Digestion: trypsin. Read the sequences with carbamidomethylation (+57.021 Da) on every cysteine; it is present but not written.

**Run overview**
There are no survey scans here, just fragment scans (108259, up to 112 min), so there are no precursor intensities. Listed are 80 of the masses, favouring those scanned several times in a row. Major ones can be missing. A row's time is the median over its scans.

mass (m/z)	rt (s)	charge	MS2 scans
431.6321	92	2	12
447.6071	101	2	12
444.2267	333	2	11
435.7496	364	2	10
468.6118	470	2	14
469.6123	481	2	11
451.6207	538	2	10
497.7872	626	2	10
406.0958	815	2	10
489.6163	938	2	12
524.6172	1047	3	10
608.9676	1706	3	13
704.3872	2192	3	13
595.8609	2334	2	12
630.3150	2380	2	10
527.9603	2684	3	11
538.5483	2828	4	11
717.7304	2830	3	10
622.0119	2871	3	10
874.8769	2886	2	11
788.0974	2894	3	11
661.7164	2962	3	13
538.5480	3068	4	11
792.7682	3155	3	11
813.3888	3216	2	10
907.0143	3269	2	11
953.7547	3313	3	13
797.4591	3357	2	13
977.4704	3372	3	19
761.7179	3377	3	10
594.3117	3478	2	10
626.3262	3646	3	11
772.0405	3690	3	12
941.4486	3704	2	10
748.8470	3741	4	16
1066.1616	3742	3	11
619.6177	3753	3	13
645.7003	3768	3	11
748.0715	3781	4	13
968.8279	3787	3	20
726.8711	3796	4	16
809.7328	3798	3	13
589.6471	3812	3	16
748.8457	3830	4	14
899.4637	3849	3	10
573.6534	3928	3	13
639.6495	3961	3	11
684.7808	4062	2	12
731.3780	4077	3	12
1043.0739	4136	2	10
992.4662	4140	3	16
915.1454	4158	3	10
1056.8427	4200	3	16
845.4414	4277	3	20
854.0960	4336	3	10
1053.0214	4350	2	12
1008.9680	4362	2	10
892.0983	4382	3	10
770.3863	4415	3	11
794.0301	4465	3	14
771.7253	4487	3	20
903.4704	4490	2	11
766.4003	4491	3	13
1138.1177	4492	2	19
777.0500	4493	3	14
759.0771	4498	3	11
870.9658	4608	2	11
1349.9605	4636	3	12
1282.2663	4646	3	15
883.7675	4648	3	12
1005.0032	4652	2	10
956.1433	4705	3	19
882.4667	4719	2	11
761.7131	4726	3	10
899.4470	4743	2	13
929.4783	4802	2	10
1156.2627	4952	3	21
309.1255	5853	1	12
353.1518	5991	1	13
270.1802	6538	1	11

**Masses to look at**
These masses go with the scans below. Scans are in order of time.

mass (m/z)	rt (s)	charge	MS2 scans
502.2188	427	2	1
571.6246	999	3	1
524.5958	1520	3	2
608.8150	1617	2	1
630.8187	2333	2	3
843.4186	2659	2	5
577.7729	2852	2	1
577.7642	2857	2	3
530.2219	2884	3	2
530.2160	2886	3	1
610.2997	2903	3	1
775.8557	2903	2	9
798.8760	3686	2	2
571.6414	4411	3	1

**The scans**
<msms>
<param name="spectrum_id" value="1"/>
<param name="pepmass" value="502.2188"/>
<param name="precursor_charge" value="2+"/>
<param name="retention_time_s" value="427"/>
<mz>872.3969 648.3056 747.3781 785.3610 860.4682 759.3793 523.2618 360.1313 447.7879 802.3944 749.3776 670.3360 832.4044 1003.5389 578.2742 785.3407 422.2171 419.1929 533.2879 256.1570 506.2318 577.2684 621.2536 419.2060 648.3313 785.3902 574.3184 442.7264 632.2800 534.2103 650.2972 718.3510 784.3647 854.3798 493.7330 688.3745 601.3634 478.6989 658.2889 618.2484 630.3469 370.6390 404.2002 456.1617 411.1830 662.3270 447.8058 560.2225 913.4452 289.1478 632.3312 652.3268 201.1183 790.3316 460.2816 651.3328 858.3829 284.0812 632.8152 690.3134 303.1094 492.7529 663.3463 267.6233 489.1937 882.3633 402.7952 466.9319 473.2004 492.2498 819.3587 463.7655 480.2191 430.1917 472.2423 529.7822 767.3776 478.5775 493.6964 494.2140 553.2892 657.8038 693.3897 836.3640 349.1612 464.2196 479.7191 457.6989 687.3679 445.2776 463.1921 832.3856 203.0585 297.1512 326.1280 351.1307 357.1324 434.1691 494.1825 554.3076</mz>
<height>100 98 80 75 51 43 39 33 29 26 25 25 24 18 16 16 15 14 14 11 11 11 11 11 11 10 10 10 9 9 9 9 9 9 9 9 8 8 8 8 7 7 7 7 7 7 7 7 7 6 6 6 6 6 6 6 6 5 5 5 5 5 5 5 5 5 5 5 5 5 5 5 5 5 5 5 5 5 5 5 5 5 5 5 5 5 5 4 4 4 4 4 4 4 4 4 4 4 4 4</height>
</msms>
Annotated peaks:
m/z 422.2171: y4
m/z 506.2318: y5-NH3
m/z 523.2618: y5
m/z 652.3268: y6-H2O
m/z 670.3360: y6
m/z 785.3610: y7
m/z 854.3798: y8-H2O
m/z 872.3969: y8
Top hit: MSDFTTSSK [0.95]

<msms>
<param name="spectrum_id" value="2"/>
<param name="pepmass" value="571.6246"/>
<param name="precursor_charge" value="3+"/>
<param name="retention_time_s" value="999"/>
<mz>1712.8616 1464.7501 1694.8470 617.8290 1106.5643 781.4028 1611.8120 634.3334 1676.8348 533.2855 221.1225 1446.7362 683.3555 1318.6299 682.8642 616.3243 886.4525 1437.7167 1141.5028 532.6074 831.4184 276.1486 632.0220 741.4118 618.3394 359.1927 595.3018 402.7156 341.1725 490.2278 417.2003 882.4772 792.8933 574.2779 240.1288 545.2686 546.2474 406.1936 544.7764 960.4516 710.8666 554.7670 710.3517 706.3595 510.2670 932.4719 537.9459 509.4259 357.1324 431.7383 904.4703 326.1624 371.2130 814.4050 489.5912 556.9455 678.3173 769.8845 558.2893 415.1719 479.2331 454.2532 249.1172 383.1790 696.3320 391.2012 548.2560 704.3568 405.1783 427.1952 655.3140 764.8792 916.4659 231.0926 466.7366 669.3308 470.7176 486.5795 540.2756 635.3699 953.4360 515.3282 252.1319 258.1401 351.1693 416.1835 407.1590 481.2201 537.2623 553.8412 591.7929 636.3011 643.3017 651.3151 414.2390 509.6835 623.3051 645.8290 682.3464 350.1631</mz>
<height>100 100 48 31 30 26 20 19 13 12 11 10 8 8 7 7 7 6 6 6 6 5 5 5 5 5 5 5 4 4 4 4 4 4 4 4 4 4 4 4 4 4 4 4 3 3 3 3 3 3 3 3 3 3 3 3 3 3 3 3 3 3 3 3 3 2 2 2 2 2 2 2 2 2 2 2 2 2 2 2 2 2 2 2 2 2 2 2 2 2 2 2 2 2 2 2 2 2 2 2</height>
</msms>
Annotated peaks:
m/z 221.1225: a2
m/z 249.1172: b2
m/z 258.1401: y2-H2O
m/z 276.1486: y2
m/z 350.1631: b3
m/z 359.1927: internal TEK
m/z 391.2012: y6^2
m/z 417.2003: b7^2
m/z 431.7383: y7-H2O^2
m/z 466.7366: b8^2
m/z 533.2855: y4
m/z 537.9459: y13^3
m/z 540.2756: b9^2
m/z 544.7764: y9-H2O^2
m/z 545.2686: y9-NH3^2
m/z 616.3243: y5-H2O
m/z 617.8290: y10^2
m/z 634.3334: y5
m/z 645.8290: b11-H2O^2
m/z 682.3464: y11^2
m/z 704.3568: b6
m/z 710.3517: b12-H2O^2
m/z 781.4028: y6
m/z 904.4703: a8
m/z 932.4719: b8
m/z 1106.5643: y9
m/z 1437.7167: b12
m/z 1446.7362: y12-H2O
m/z 1464.7501: y12
m/z 1611.8120: y13
m/z 1712.8616: p
Top hit: TFTEKPEVFTKEEK [0.99]

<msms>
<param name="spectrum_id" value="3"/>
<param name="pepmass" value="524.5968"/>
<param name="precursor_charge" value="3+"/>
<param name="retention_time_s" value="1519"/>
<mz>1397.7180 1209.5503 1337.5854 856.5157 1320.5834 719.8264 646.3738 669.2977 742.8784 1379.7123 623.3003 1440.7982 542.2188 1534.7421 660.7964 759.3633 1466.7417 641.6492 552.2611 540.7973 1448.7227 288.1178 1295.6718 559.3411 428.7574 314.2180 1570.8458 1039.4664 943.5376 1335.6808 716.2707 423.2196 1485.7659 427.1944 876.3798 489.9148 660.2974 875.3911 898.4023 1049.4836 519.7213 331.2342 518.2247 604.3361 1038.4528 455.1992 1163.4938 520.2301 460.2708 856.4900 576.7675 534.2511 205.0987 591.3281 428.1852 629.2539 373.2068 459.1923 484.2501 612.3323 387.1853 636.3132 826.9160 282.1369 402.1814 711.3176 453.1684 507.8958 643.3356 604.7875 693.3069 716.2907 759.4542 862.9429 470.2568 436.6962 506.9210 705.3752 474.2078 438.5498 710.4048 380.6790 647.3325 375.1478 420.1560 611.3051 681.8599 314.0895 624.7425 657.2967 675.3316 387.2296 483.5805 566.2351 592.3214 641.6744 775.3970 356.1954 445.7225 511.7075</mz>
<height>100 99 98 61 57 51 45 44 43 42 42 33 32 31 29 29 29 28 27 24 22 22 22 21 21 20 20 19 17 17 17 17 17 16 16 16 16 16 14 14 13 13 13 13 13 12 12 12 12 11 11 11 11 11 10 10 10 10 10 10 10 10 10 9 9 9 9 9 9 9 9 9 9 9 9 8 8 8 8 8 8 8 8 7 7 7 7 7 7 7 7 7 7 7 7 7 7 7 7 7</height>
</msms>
Annotated peaks:
m/z 331.2342: y3
m/z 387.1853: internal SVEA
m/z 428.7574: y8^2
m/z 460.2708: y4
m/z 540.7973: y10^2
m/z 559.3411: y5
m/z 591.3281: y11^2
m/z 629.2539: b6
m/z 646.3738: y6
m/z 716.2907: b7
m/z 742.8784: y14^2
m/z 759.4542: y7
m/z 856.5157: y8
m/z 943.5376: y9
m/z 1379.7123: y13-H2O
m/z 1397.7180: y13
m/z 1466.7417: y14-H2O
Top hit: SSTDTHSPISVEAIK [0.99]

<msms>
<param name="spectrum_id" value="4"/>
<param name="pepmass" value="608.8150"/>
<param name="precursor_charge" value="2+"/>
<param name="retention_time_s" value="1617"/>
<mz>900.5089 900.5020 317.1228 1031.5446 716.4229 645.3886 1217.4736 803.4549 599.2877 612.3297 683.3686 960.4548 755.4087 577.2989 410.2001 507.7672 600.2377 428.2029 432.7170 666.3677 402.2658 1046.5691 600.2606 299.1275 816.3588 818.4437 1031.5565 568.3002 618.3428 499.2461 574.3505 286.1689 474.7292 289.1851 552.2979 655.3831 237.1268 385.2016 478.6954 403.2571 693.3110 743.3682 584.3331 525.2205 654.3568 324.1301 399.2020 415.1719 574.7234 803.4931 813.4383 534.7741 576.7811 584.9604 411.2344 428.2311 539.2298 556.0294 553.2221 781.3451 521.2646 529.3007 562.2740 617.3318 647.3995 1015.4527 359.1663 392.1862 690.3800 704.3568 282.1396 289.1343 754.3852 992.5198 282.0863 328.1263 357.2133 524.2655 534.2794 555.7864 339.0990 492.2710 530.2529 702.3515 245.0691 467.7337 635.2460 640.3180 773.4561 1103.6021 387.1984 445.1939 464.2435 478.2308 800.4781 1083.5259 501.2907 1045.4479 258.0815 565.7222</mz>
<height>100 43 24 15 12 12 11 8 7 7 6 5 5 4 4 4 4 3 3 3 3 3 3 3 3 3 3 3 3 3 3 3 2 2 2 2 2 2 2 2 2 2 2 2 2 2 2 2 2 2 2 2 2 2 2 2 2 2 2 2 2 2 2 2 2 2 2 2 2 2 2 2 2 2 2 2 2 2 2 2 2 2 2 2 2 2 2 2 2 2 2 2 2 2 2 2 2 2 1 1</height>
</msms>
Annotated peaks:
m/z 289.1343: a3
m/z 289.1851: y3
m/z 317.1228: b3
m/z 402.2658: y4
m/z 499.2461: internal PSAATA
m/z 507.7672: y11-NH3^2
m/z 574.3505: y6
m/z 645.3886: y7
m/z 716.4229: y8
m/z 803.4549: y9
m/z 900.5089: y10
m/z 1031.5565: y11
Top hit: NAMPSAATALAAK [0.99]

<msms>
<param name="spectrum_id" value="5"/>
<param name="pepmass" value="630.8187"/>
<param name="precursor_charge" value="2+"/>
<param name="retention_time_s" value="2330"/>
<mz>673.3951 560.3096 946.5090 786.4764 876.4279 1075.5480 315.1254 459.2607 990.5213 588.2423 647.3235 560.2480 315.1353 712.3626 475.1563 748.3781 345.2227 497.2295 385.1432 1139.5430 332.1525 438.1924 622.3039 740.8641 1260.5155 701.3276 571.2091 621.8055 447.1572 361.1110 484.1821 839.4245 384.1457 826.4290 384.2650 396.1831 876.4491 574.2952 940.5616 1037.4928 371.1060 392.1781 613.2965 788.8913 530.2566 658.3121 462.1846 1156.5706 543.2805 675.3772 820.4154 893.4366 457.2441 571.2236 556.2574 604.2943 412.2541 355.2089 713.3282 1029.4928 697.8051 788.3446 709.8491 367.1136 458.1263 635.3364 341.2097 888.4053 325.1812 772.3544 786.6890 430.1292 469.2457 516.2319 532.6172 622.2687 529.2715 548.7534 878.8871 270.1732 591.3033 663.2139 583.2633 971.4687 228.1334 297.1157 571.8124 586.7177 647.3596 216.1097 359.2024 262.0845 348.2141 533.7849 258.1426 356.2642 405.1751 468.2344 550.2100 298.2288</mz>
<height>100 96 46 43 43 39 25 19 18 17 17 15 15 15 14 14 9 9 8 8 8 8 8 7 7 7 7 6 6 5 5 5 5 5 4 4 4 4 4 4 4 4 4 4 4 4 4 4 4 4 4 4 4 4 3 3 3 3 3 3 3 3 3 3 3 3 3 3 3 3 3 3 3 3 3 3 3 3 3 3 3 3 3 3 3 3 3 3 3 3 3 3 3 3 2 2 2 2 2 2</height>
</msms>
Annotated peaks:
m/z 228.1334: internal NL
m/z 297.1157: b3-H2O
m/z 315.1254: b3
m/z 345.2227: y3
m/z 458.1263: b4-NH3
m/z 459.2607: y4
m/z 475.1563: b4
m/z 529.2715: y9-H2O^2
m/z 543.2805: y5-NH3
m/z 560.2480: a5
m/z 560.3096: y5
m/z 571.2236: b5-NH3
m/z 588.2423: b5
m/z 621.8055: p-H2O^2
m/z 622.3039: p-NH3^2
m/z 673.3951: y6
m/z 701.3276: b6
m/z 786.4764: y7
m/z 946.5090: y8
m/z 1029.4928: b9
m/z 1075.5480: y9
Top hit: NAECLITNLGR [0.99]

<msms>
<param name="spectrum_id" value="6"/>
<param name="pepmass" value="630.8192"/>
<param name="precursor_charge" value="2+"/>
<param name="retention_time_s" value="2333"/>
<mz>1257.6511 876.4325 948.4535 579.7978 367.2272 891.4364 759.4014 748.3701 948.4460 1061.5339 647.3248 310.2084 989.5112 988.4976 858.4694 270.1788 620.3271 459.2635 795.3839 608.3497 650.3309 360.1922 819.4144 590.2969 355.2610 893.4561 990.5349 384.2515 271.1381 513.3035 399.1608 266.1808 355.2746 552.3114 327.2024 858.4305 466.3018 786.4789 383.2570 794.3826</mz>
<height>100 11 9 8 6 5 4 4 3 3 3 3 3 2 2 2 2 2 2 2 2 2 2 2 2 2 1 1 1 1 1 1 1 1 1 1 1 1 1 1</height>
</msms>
Annotated peaks:
m/z 459.2635: y4
m/z 786.4789: y7
Top hit: NAECLITNLGR [0.60]; else AQAPRVRM(+15.99)CR [0.10]
More than one peptide fits the precursor and some of the fragments.
Another precursor seems to contribute: VGILGATGMVGQR [z=2] - b3 270.1788, y6 647.3248, y8 819.4144, y9 876.4325

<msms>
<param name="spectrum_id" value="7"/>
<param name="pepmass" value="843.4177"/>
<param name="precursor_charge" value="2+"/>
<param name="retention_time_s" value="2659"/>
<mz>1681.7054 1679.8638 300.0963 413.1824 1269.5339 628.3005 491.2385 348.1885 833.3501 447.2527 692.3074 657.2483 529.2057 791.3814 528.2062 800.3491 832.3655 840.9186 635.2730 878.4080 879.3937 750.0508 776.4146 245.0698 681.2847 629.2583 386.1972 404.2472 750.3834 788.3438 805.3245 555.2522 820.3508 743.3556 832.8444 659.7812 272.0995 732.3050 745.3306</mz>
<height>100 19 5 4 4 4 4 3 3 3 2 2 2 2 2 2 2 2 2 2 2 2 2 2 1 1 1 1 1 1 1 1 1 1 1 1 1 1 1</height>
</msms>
Annotated peaks:
m/z 348.1885: b3
m/z 447.2527: b4
m/z 743.3556: y14^2
m/z 776.4146: y8
Top hit: VTFVADYNVTGEAATK [0.90]

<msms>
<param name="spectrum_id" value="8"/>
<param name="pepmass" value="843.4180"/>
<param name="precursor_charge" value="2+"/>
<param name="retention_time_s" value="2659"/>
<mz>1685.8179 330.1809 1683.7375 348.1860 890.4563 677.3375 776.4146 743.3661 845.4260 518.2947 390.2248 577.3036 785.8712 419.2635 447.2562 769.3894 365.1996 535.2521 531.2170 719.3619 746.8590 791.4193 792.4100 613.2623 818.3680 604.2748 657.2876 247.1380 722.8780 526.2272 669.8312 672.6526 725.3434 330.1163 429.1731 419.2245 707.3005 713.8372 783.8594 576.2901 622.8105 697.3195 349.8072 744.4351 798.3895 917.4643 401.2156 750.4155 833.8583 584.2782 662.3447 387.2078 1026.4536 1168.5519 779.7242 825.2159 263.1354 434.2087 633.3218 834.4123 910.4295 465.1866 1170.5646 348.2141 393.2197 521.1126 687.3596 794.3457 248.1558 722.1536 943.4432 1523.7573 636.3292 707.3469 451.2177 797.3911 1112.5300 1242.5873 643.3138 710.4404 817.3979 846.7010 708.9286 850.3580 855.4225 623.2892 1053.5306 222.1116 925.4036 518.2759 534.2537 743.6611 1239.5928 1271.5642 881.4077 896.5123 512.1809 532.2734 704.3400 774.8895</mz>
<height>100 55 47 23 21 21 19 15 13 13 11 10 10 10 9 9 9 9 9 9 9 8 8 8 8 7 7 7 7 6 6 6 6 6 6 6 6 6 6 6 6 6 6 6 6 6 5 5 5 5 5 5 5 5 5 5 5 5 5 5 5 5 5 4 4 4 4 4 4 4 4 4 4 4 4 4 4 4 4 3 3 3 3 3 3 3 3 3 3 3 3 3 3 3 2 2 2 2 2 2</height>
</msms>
Same precursor as scan 7 and at about the same time. Recurring here: that scan's b3, b4, y8 and y14^2.
Annotated peaks:
m/z 248.1558: y2
m/z 330.1809: b3-H2O
m/z 348.1860: b3
m/z 419.2635: a4
m/z 447.2562: b4
m/z 518.2947: b5
m/z 576.2901: y6
m/z 633.3218: b6
m/z 669.8312: y13^2
m/z 677.3375: y7
m/z 743.3661: y14^2
m/z 776.4146: y8
m/z 834.4123: p-H2O^2
m/z 890.4563: y9
m/z 910.4295: b8
m/z 1053.5306: y10
m/z 1168.5519: y11
m/z 1239.5928: y12
Top hit: VTFVADYNVTGEAATK [0.99]

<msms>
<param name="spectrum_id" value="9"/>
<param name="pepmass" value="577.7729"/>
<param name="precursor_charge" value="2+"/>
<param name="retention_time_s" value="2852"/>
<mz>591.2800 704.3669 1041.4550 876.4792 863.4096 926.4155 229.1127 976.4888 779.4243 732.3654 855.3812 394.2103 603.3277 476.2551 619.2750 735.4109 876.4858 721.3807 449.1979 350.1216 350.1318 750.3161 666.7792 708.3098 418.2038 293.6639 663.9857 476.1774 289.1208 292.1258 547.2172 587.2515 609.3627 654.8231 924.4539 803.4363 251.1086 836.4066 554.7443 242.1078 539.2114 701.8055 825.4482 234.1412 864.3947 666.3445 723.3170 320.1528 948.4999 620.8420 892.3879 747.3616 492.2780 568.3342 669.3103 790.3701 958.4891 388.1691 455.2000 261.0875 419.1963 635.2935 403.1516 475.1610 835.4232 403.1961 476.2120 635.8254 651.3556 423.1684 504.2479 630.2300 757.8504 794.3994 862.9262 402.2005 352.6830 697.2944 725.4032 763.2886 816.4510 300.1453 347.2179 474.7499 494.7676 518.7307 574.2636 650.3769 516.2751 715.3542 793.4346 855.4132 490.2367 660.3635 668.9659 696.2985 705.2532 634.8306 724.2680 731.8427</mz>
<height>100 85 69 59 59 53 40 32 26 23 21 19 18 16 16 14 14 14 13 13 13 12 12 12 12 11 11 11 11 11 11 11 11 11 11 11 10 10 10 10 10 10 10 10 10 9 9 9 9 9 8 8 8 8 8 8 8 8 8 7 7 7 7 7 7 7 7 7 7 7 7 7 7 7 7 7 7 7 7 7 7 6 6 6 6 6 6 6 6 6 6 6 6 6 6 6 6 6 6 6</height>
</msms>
Annotated peaks:
m/z 419.1963: y6-H2O^2
m/z 423.1684: y3
m/z 455.2000: y7-NH3^2
m/z 490.2367: internal DAFR
m/z 603.3277: b5
m/z 704.3669: a6
m/z 708.3098: y5
m/z 715.3542: b6-NH3
m/z 732.3654: b6
m/z 855.3812: y6
m/z 863.4096: b7
m/z 926.4155: y7
m/z 948.4999: a8
m/z 958.4891: b8-H2O
m/z 976.4888: b8
m/z 1041.4550: y8
Top hit: IDAFREMIC [0.90]

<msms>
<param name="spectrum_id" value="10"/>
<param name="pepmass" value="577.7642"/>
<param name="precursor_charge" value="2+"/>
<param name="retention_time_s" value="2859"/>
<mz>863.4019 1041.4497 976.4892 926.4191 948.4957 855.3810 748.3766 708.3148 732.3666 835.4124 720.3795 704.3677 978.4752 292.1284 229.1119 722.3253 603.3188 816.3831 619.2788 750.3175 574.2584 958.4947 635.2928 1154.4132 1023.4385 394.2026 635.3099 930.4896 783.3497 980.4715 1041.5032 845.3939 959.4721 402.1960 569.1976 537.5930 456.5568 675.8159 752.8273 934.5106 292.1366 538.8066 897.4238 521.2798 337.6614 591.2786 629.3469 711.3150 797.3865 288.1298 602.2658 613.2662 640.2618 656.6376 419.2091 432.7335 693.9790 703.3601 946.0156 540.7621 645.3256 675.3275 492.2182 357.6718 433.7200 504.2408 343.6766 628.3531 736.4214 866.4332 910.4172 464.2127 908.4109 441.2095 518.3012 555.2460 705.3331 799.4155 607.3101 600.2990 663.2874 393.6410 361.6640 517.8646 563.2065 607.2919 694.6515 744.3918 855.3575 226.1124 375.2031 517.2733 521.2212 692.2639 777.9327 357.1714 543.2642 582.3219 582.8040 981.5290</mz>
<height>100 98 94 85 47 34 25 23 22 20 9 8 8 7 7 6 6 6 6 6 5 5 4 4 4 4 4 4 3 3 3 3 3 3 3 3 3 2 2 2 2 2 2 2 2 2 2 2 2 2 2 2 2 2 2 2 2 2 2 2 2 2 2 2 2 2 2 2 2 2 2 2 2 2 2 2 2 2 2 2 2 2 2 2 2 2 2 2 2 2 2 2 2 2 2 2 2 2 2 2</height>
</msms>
Same precursor as scan 9 and at about the same time. The peaks in common include scan 9's b5, b6, b7, b8, y5, y6, y7 and y8.
Annotated peaks:
m/z 292.1366: y2
m/z 521.2212: y8^2
m/z 603.3188: b5
m/z 704.3677: a6
m/z 708.3148: y5
m/z 732.3666: b6
m/z 835.4124: a7
m/z 845.3939: b7-H2O
m/z 855.3810: y6
m/z 863.4019: b7
m/z 908.4109: y7-H2O
m/z 926.4191: y7
m/z 948.4957: a8
m/z 958.4947: b8-H2O
m/z 959.4721: b8-NH3
m/z 976.4892: b8
m/z 1023.4385: y8-H2O
m/z 1041.4497: y8
Top hit: IDAFREMIC [0.99]

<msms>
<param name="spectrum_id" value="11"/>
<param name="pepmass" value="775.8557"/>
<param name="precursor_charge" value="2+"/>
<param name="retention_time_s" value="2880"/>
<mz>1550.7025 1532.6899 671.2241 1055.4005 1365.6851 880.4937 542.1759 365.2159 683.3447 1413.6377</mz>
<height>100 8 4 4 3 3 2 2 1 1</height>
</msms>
Annotated peaks:
m/z 365.2159: y3
m/z 542.1759: b5
m/z 671.2241: b6
m/z 880.4937: y8
m/z 1055.4005: b10-H2O
m/z 1413.6377: y13
m/z 1550.7025: p
Top hit: HSSDDEPFSALAFK [0.90]

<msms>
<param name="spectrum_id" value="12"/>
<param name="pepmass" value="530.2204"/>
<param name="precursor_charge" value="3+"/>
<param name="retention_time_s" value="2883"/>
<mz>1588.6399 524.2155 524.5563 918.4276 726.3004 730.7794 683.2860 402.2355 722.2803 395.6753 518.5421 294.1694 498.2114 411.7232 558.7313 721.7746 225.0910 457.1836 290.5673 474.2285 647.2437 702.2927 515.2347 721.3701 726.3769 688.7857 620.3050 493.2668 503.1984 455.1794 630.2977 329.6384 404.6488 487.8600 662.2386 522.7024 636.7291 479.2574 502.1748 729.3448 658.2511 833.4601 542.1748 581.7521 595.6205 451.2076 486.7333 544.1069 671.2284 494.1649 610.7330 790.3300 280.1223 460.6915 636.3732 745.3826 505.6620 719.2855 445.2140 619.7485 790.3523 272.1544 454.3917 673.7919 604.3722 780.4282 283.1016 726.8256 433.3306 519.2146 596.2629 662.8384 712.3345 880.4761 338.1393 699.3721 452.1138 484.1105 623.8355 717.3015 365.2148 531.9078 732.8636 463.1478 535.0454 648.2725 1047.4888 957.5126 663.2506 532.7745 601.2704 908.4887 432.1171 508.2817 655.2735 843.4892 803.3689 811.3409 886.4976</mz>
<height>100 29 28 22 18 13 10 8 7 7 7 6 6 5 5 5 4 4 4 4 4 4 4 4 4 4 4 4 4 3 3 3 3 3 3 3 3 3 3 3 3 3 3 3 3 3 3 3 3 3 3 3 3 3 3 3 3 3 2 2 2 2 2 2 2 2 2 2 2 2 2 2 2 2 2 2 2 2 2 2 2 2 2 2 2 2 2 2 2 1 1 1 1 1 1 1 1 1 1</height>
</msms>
Annotated peaks:
m/z 365.2148: y3
m/z 515.2347: y9-H2O^2
m/z 524.2155: p-H2O^3
m/z 524.5563: p-NH3^3
m/z 542.1748: b5
m/z 581.7521: y10^2
m/z 636.3732: y6
m/z 673.7919: y12-H2O^2
m/z 717.3015: y13-H2O^2
m/z 721.7746: b13^2
m/z 722.2803: b13^2 13C
m/z 726.3004: y13^2
m/z 880.4761: y8
m/z 1047.4888: y9
m/z 1588.6399: p
Top hit: HSSDDEPFSALAFK with a calcium ion in place of two protons (+37.947 Da); the site is not settled [0.30]

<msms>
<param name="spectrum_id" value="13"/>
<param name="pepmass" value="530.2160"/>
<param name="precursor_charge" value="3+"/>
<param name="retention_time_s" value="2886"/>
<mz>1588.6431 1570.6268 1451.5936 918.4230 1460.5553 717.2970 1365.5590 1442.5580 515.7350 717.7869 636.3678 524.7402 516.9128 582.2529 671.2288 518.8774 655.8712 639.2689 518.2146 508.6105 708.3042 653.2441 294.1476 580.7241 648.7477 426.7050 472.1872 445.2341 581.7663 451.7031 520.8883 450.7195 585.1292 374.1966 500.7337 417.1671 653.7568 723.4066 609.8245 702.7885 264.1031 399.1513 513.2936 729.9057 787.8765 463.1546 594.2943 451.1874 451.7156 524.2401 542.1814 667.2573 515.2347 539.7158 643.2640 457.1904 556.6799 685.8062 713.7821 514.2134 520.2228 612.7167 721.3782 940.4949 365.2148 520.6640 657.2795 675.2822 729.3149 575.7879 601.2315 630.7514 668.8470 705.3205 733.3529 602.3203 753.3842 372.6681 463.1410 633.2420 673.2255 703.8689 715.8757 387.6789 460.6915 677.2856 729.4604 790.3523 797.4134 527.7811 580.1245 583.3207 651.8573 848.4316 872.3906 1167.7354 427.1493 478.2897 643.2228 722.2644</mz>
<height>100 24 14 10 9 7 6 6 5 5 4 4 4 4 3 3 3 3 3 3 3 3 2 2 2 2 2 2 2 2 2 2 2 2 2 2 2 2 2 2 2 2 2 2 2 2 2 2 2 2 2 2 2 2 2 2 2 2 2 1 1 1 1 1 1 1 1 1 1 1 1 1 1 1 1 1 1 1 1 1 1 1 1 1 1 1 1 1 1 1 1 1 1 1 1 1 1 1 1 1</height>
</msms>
Annotated peaks: none
Top hit: none found

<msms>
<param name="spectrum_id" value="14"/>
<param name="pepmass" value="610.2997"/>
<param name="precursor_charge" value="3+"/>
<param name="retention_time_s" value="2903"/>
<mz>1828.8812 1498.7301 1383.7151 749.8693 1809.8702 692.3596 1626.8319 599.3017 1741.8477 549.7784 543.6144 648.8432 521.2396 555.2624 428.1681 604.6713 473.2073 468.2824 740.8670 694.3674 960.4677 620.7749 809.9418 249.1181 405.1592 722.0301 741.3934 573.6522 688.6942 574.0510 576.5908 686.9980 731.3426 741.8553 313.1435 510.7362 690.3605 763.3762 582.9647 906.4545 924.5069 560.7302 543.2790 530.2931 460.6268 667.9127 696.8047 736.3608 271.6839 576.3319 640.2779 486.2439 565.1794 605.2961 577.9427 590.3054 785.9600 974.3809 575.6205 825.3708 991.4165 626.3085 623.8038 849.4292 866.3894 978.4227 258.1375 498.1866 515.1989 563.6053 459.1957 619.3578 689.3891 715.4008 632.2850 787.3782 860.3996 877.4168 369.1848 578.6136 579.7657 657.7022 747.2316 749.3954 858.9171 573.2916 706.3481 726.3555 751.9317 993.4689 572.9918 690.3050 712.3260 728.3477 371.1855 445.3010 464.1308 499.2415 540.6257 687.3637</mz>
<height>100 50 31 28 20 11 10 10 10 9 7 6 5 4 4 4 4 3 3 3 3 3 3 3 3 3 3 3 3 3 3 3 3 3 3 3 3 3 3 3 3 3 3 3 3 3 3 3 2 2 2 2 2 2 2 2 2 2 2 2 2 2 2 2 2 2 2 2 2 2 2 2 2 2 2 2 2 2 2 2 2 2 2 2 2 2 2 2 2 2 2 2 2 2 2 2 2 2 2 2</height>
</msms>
Annotated peaks:
m/z 313.1435: b3-H2O
m/z 369.1848: y3-H2O
m/z 428.1681: b4-H2O
m/z 515.1989: b5-H2O
m/z 549.7784: y8^2
m/z 590.3054: y9-H2O^2
m/z 599.3017: y9^2
m/z 632.2850: b6
m/z 648.8432: y10^2
m/z 690.3605: y5
m/z 692.3596: y11^2
m/z 731.3426: b7
m/z 740.8670: y12-H2O^2
m/z 749.8693: y12^2
m/z 787.3782: y6-NH3
m/z 860.3996: b8-H2O
m/z 1383.7151: y11
m/z 1498.7301: y12
m/z 1626.8319: y13
m/z 1741.8477: y14
m/z 1828.8812: p
Top hit: SDKDSVVFFNFRPDR [0.99]

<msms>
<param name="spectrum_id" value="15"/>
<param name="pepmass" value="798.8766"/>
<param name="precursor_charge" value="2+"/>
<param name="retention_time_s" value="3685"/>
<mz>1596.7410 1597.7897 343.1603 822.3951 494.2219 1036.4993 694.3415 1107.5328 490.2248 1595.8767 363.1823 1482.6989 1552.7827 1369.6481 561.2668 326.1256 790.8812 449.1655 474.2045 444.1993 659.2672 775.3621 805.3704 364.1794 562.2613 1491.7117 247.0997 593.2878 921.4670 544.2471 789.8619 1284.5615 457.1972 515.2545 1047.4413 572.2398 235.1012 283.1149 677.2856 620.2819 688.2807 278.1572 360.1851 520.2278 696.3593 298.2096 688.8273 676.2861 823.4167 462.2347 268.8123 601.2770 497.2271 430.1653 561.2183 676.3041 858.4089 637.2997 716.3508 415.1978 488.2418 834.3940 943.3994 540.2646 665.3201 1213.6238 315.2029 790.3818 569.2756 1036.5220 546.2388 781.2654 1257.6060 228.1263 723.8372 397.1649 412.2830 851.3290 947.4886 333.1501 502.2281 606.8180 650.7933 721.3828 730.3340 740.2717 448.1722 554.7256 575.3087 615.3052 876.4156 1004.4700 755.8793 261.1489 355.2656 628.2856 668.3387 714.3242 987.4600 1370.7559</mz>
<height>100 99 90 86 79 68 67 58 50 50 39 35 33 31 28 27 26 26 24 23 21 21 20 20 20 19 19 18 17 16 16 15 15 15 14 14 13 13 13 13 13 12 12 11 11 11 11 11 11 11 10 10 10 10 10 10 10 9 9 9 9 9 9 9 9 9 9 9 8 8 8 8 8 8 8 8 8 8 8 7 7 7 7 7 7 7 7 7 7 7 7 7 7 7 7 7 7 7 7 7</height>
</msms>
Annotated peaks:
m/z 343.1603: b3
m/z 363.1823: y3
m/z 449.1655: internal DFAD
m/z 462.2347: a4
m/z 490.2248: b4
m/z 494.2219: y4
m/z 544.2471: b5-NH3
m/z 561.2668: b5
m/z 593.2878: y5
m/z 659.2672: b6-NH3
m/z 676.2861: b6
m/z 676.3041: y12-H2O^2
m/z 694.3415: y6
m/z 775.3621: b7
m/z 789.8619: p-H2O^2
m/z 790.3818: p-NH3^2
m/z 805.3704: y7-NH3
m/z 822.3951: y7
m/z 921.4670: y8
m/z 987.4600: b9-NH3
m/z 1004.4700: b9
m/z 1036.4993: y9
m/z 1107.5328: y10
m/z 1369.6481: y12
m/z 1482.6989: y13
m/z 1596.7410: p
Top hit: NLDFADVQTVMTDK [0.99]

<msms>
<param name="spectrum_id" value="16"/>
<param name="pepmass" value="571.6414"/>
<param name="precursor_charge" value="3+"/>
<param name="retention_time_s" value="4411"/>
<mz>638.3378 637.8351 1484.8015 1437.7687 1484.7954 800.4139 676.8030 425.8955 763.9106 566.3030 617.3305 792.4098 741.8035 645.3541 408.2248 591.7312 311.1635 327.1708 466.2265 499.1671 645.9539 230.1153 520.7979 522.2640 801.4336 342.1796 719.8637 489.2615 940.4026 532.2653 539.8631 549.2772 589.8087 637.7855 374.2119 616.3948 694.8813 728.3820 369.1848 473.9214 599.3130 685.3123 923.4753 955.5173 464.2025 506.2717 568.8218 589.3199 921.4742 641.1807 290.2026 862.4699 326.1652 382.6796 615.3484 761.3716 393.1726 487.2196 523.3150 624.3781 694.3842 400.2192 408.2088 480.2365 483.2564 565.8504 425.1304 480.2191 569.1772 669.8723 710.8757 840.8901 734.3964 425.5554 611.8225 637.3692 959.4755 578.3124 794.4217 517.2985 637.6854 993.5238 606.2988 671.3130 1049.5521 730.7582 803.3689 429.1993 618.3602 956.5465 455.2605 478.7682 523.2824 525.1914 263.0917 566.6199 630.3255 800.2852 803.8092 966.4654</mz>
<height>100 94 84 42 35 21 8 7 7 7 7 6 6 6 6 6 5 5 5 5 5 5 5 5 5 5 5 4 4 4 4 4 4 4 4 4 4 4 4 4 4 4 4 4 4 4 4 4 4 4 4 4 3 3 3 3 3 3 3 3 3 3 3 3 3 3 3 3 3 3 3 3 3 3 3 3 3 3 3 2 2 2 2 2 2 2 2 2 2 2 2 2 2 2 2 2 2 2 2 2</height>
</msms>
Annotated peaks:
m/z 326.1652: b3
m/z 400.2192: y3-NH3
m/z 532.2653: y4
m/z 589.3199: y10^2
m/z 637.8351: y11^2
m/z 638.3378: y11^2 13C
m/z 645.3541: y5
m/z 694.3842: y12^2
m/z 694.8813: y12^2 13C
m/z 734.3964: y13-NH3^2
m/z 792.4098: y6
m/z 800.4139: y14^2
m/z 921.4742: y7
m/z 1049.5521: y8
m/z 1484.8015: y13
Top hit: IDPLPGAKEFLDELR [0.99]

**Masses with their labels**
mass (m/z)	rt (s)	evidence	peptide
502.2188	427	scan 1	MSDFTTSSK
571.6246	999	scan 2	TFTEKPEVFTKEEK
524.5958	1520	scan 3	SSTDTHSPISVEAIK
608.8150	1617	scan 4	NAMPSAATALAAK
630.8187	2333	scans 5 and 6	NAECLITNLGR
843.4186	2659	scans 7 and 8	VTFVADYNVTGEAATK
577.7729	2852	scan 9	IDAFREMIC
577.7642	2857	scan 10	IDAFREMIC
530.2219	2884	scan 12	HSSDDEPFSALAFK with a calcium ion in place of two protons (+37.947 Da); the site is not settled (only a guess)
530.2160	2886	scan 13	unknown
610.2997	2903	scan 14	SDKDSVVFFNFRPDR
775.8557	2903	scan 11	HSSDDEPFSALAFK
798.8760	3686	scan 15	NLDFADVQTVMTDK
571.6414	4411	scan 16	IDPLPGAKEFLDELR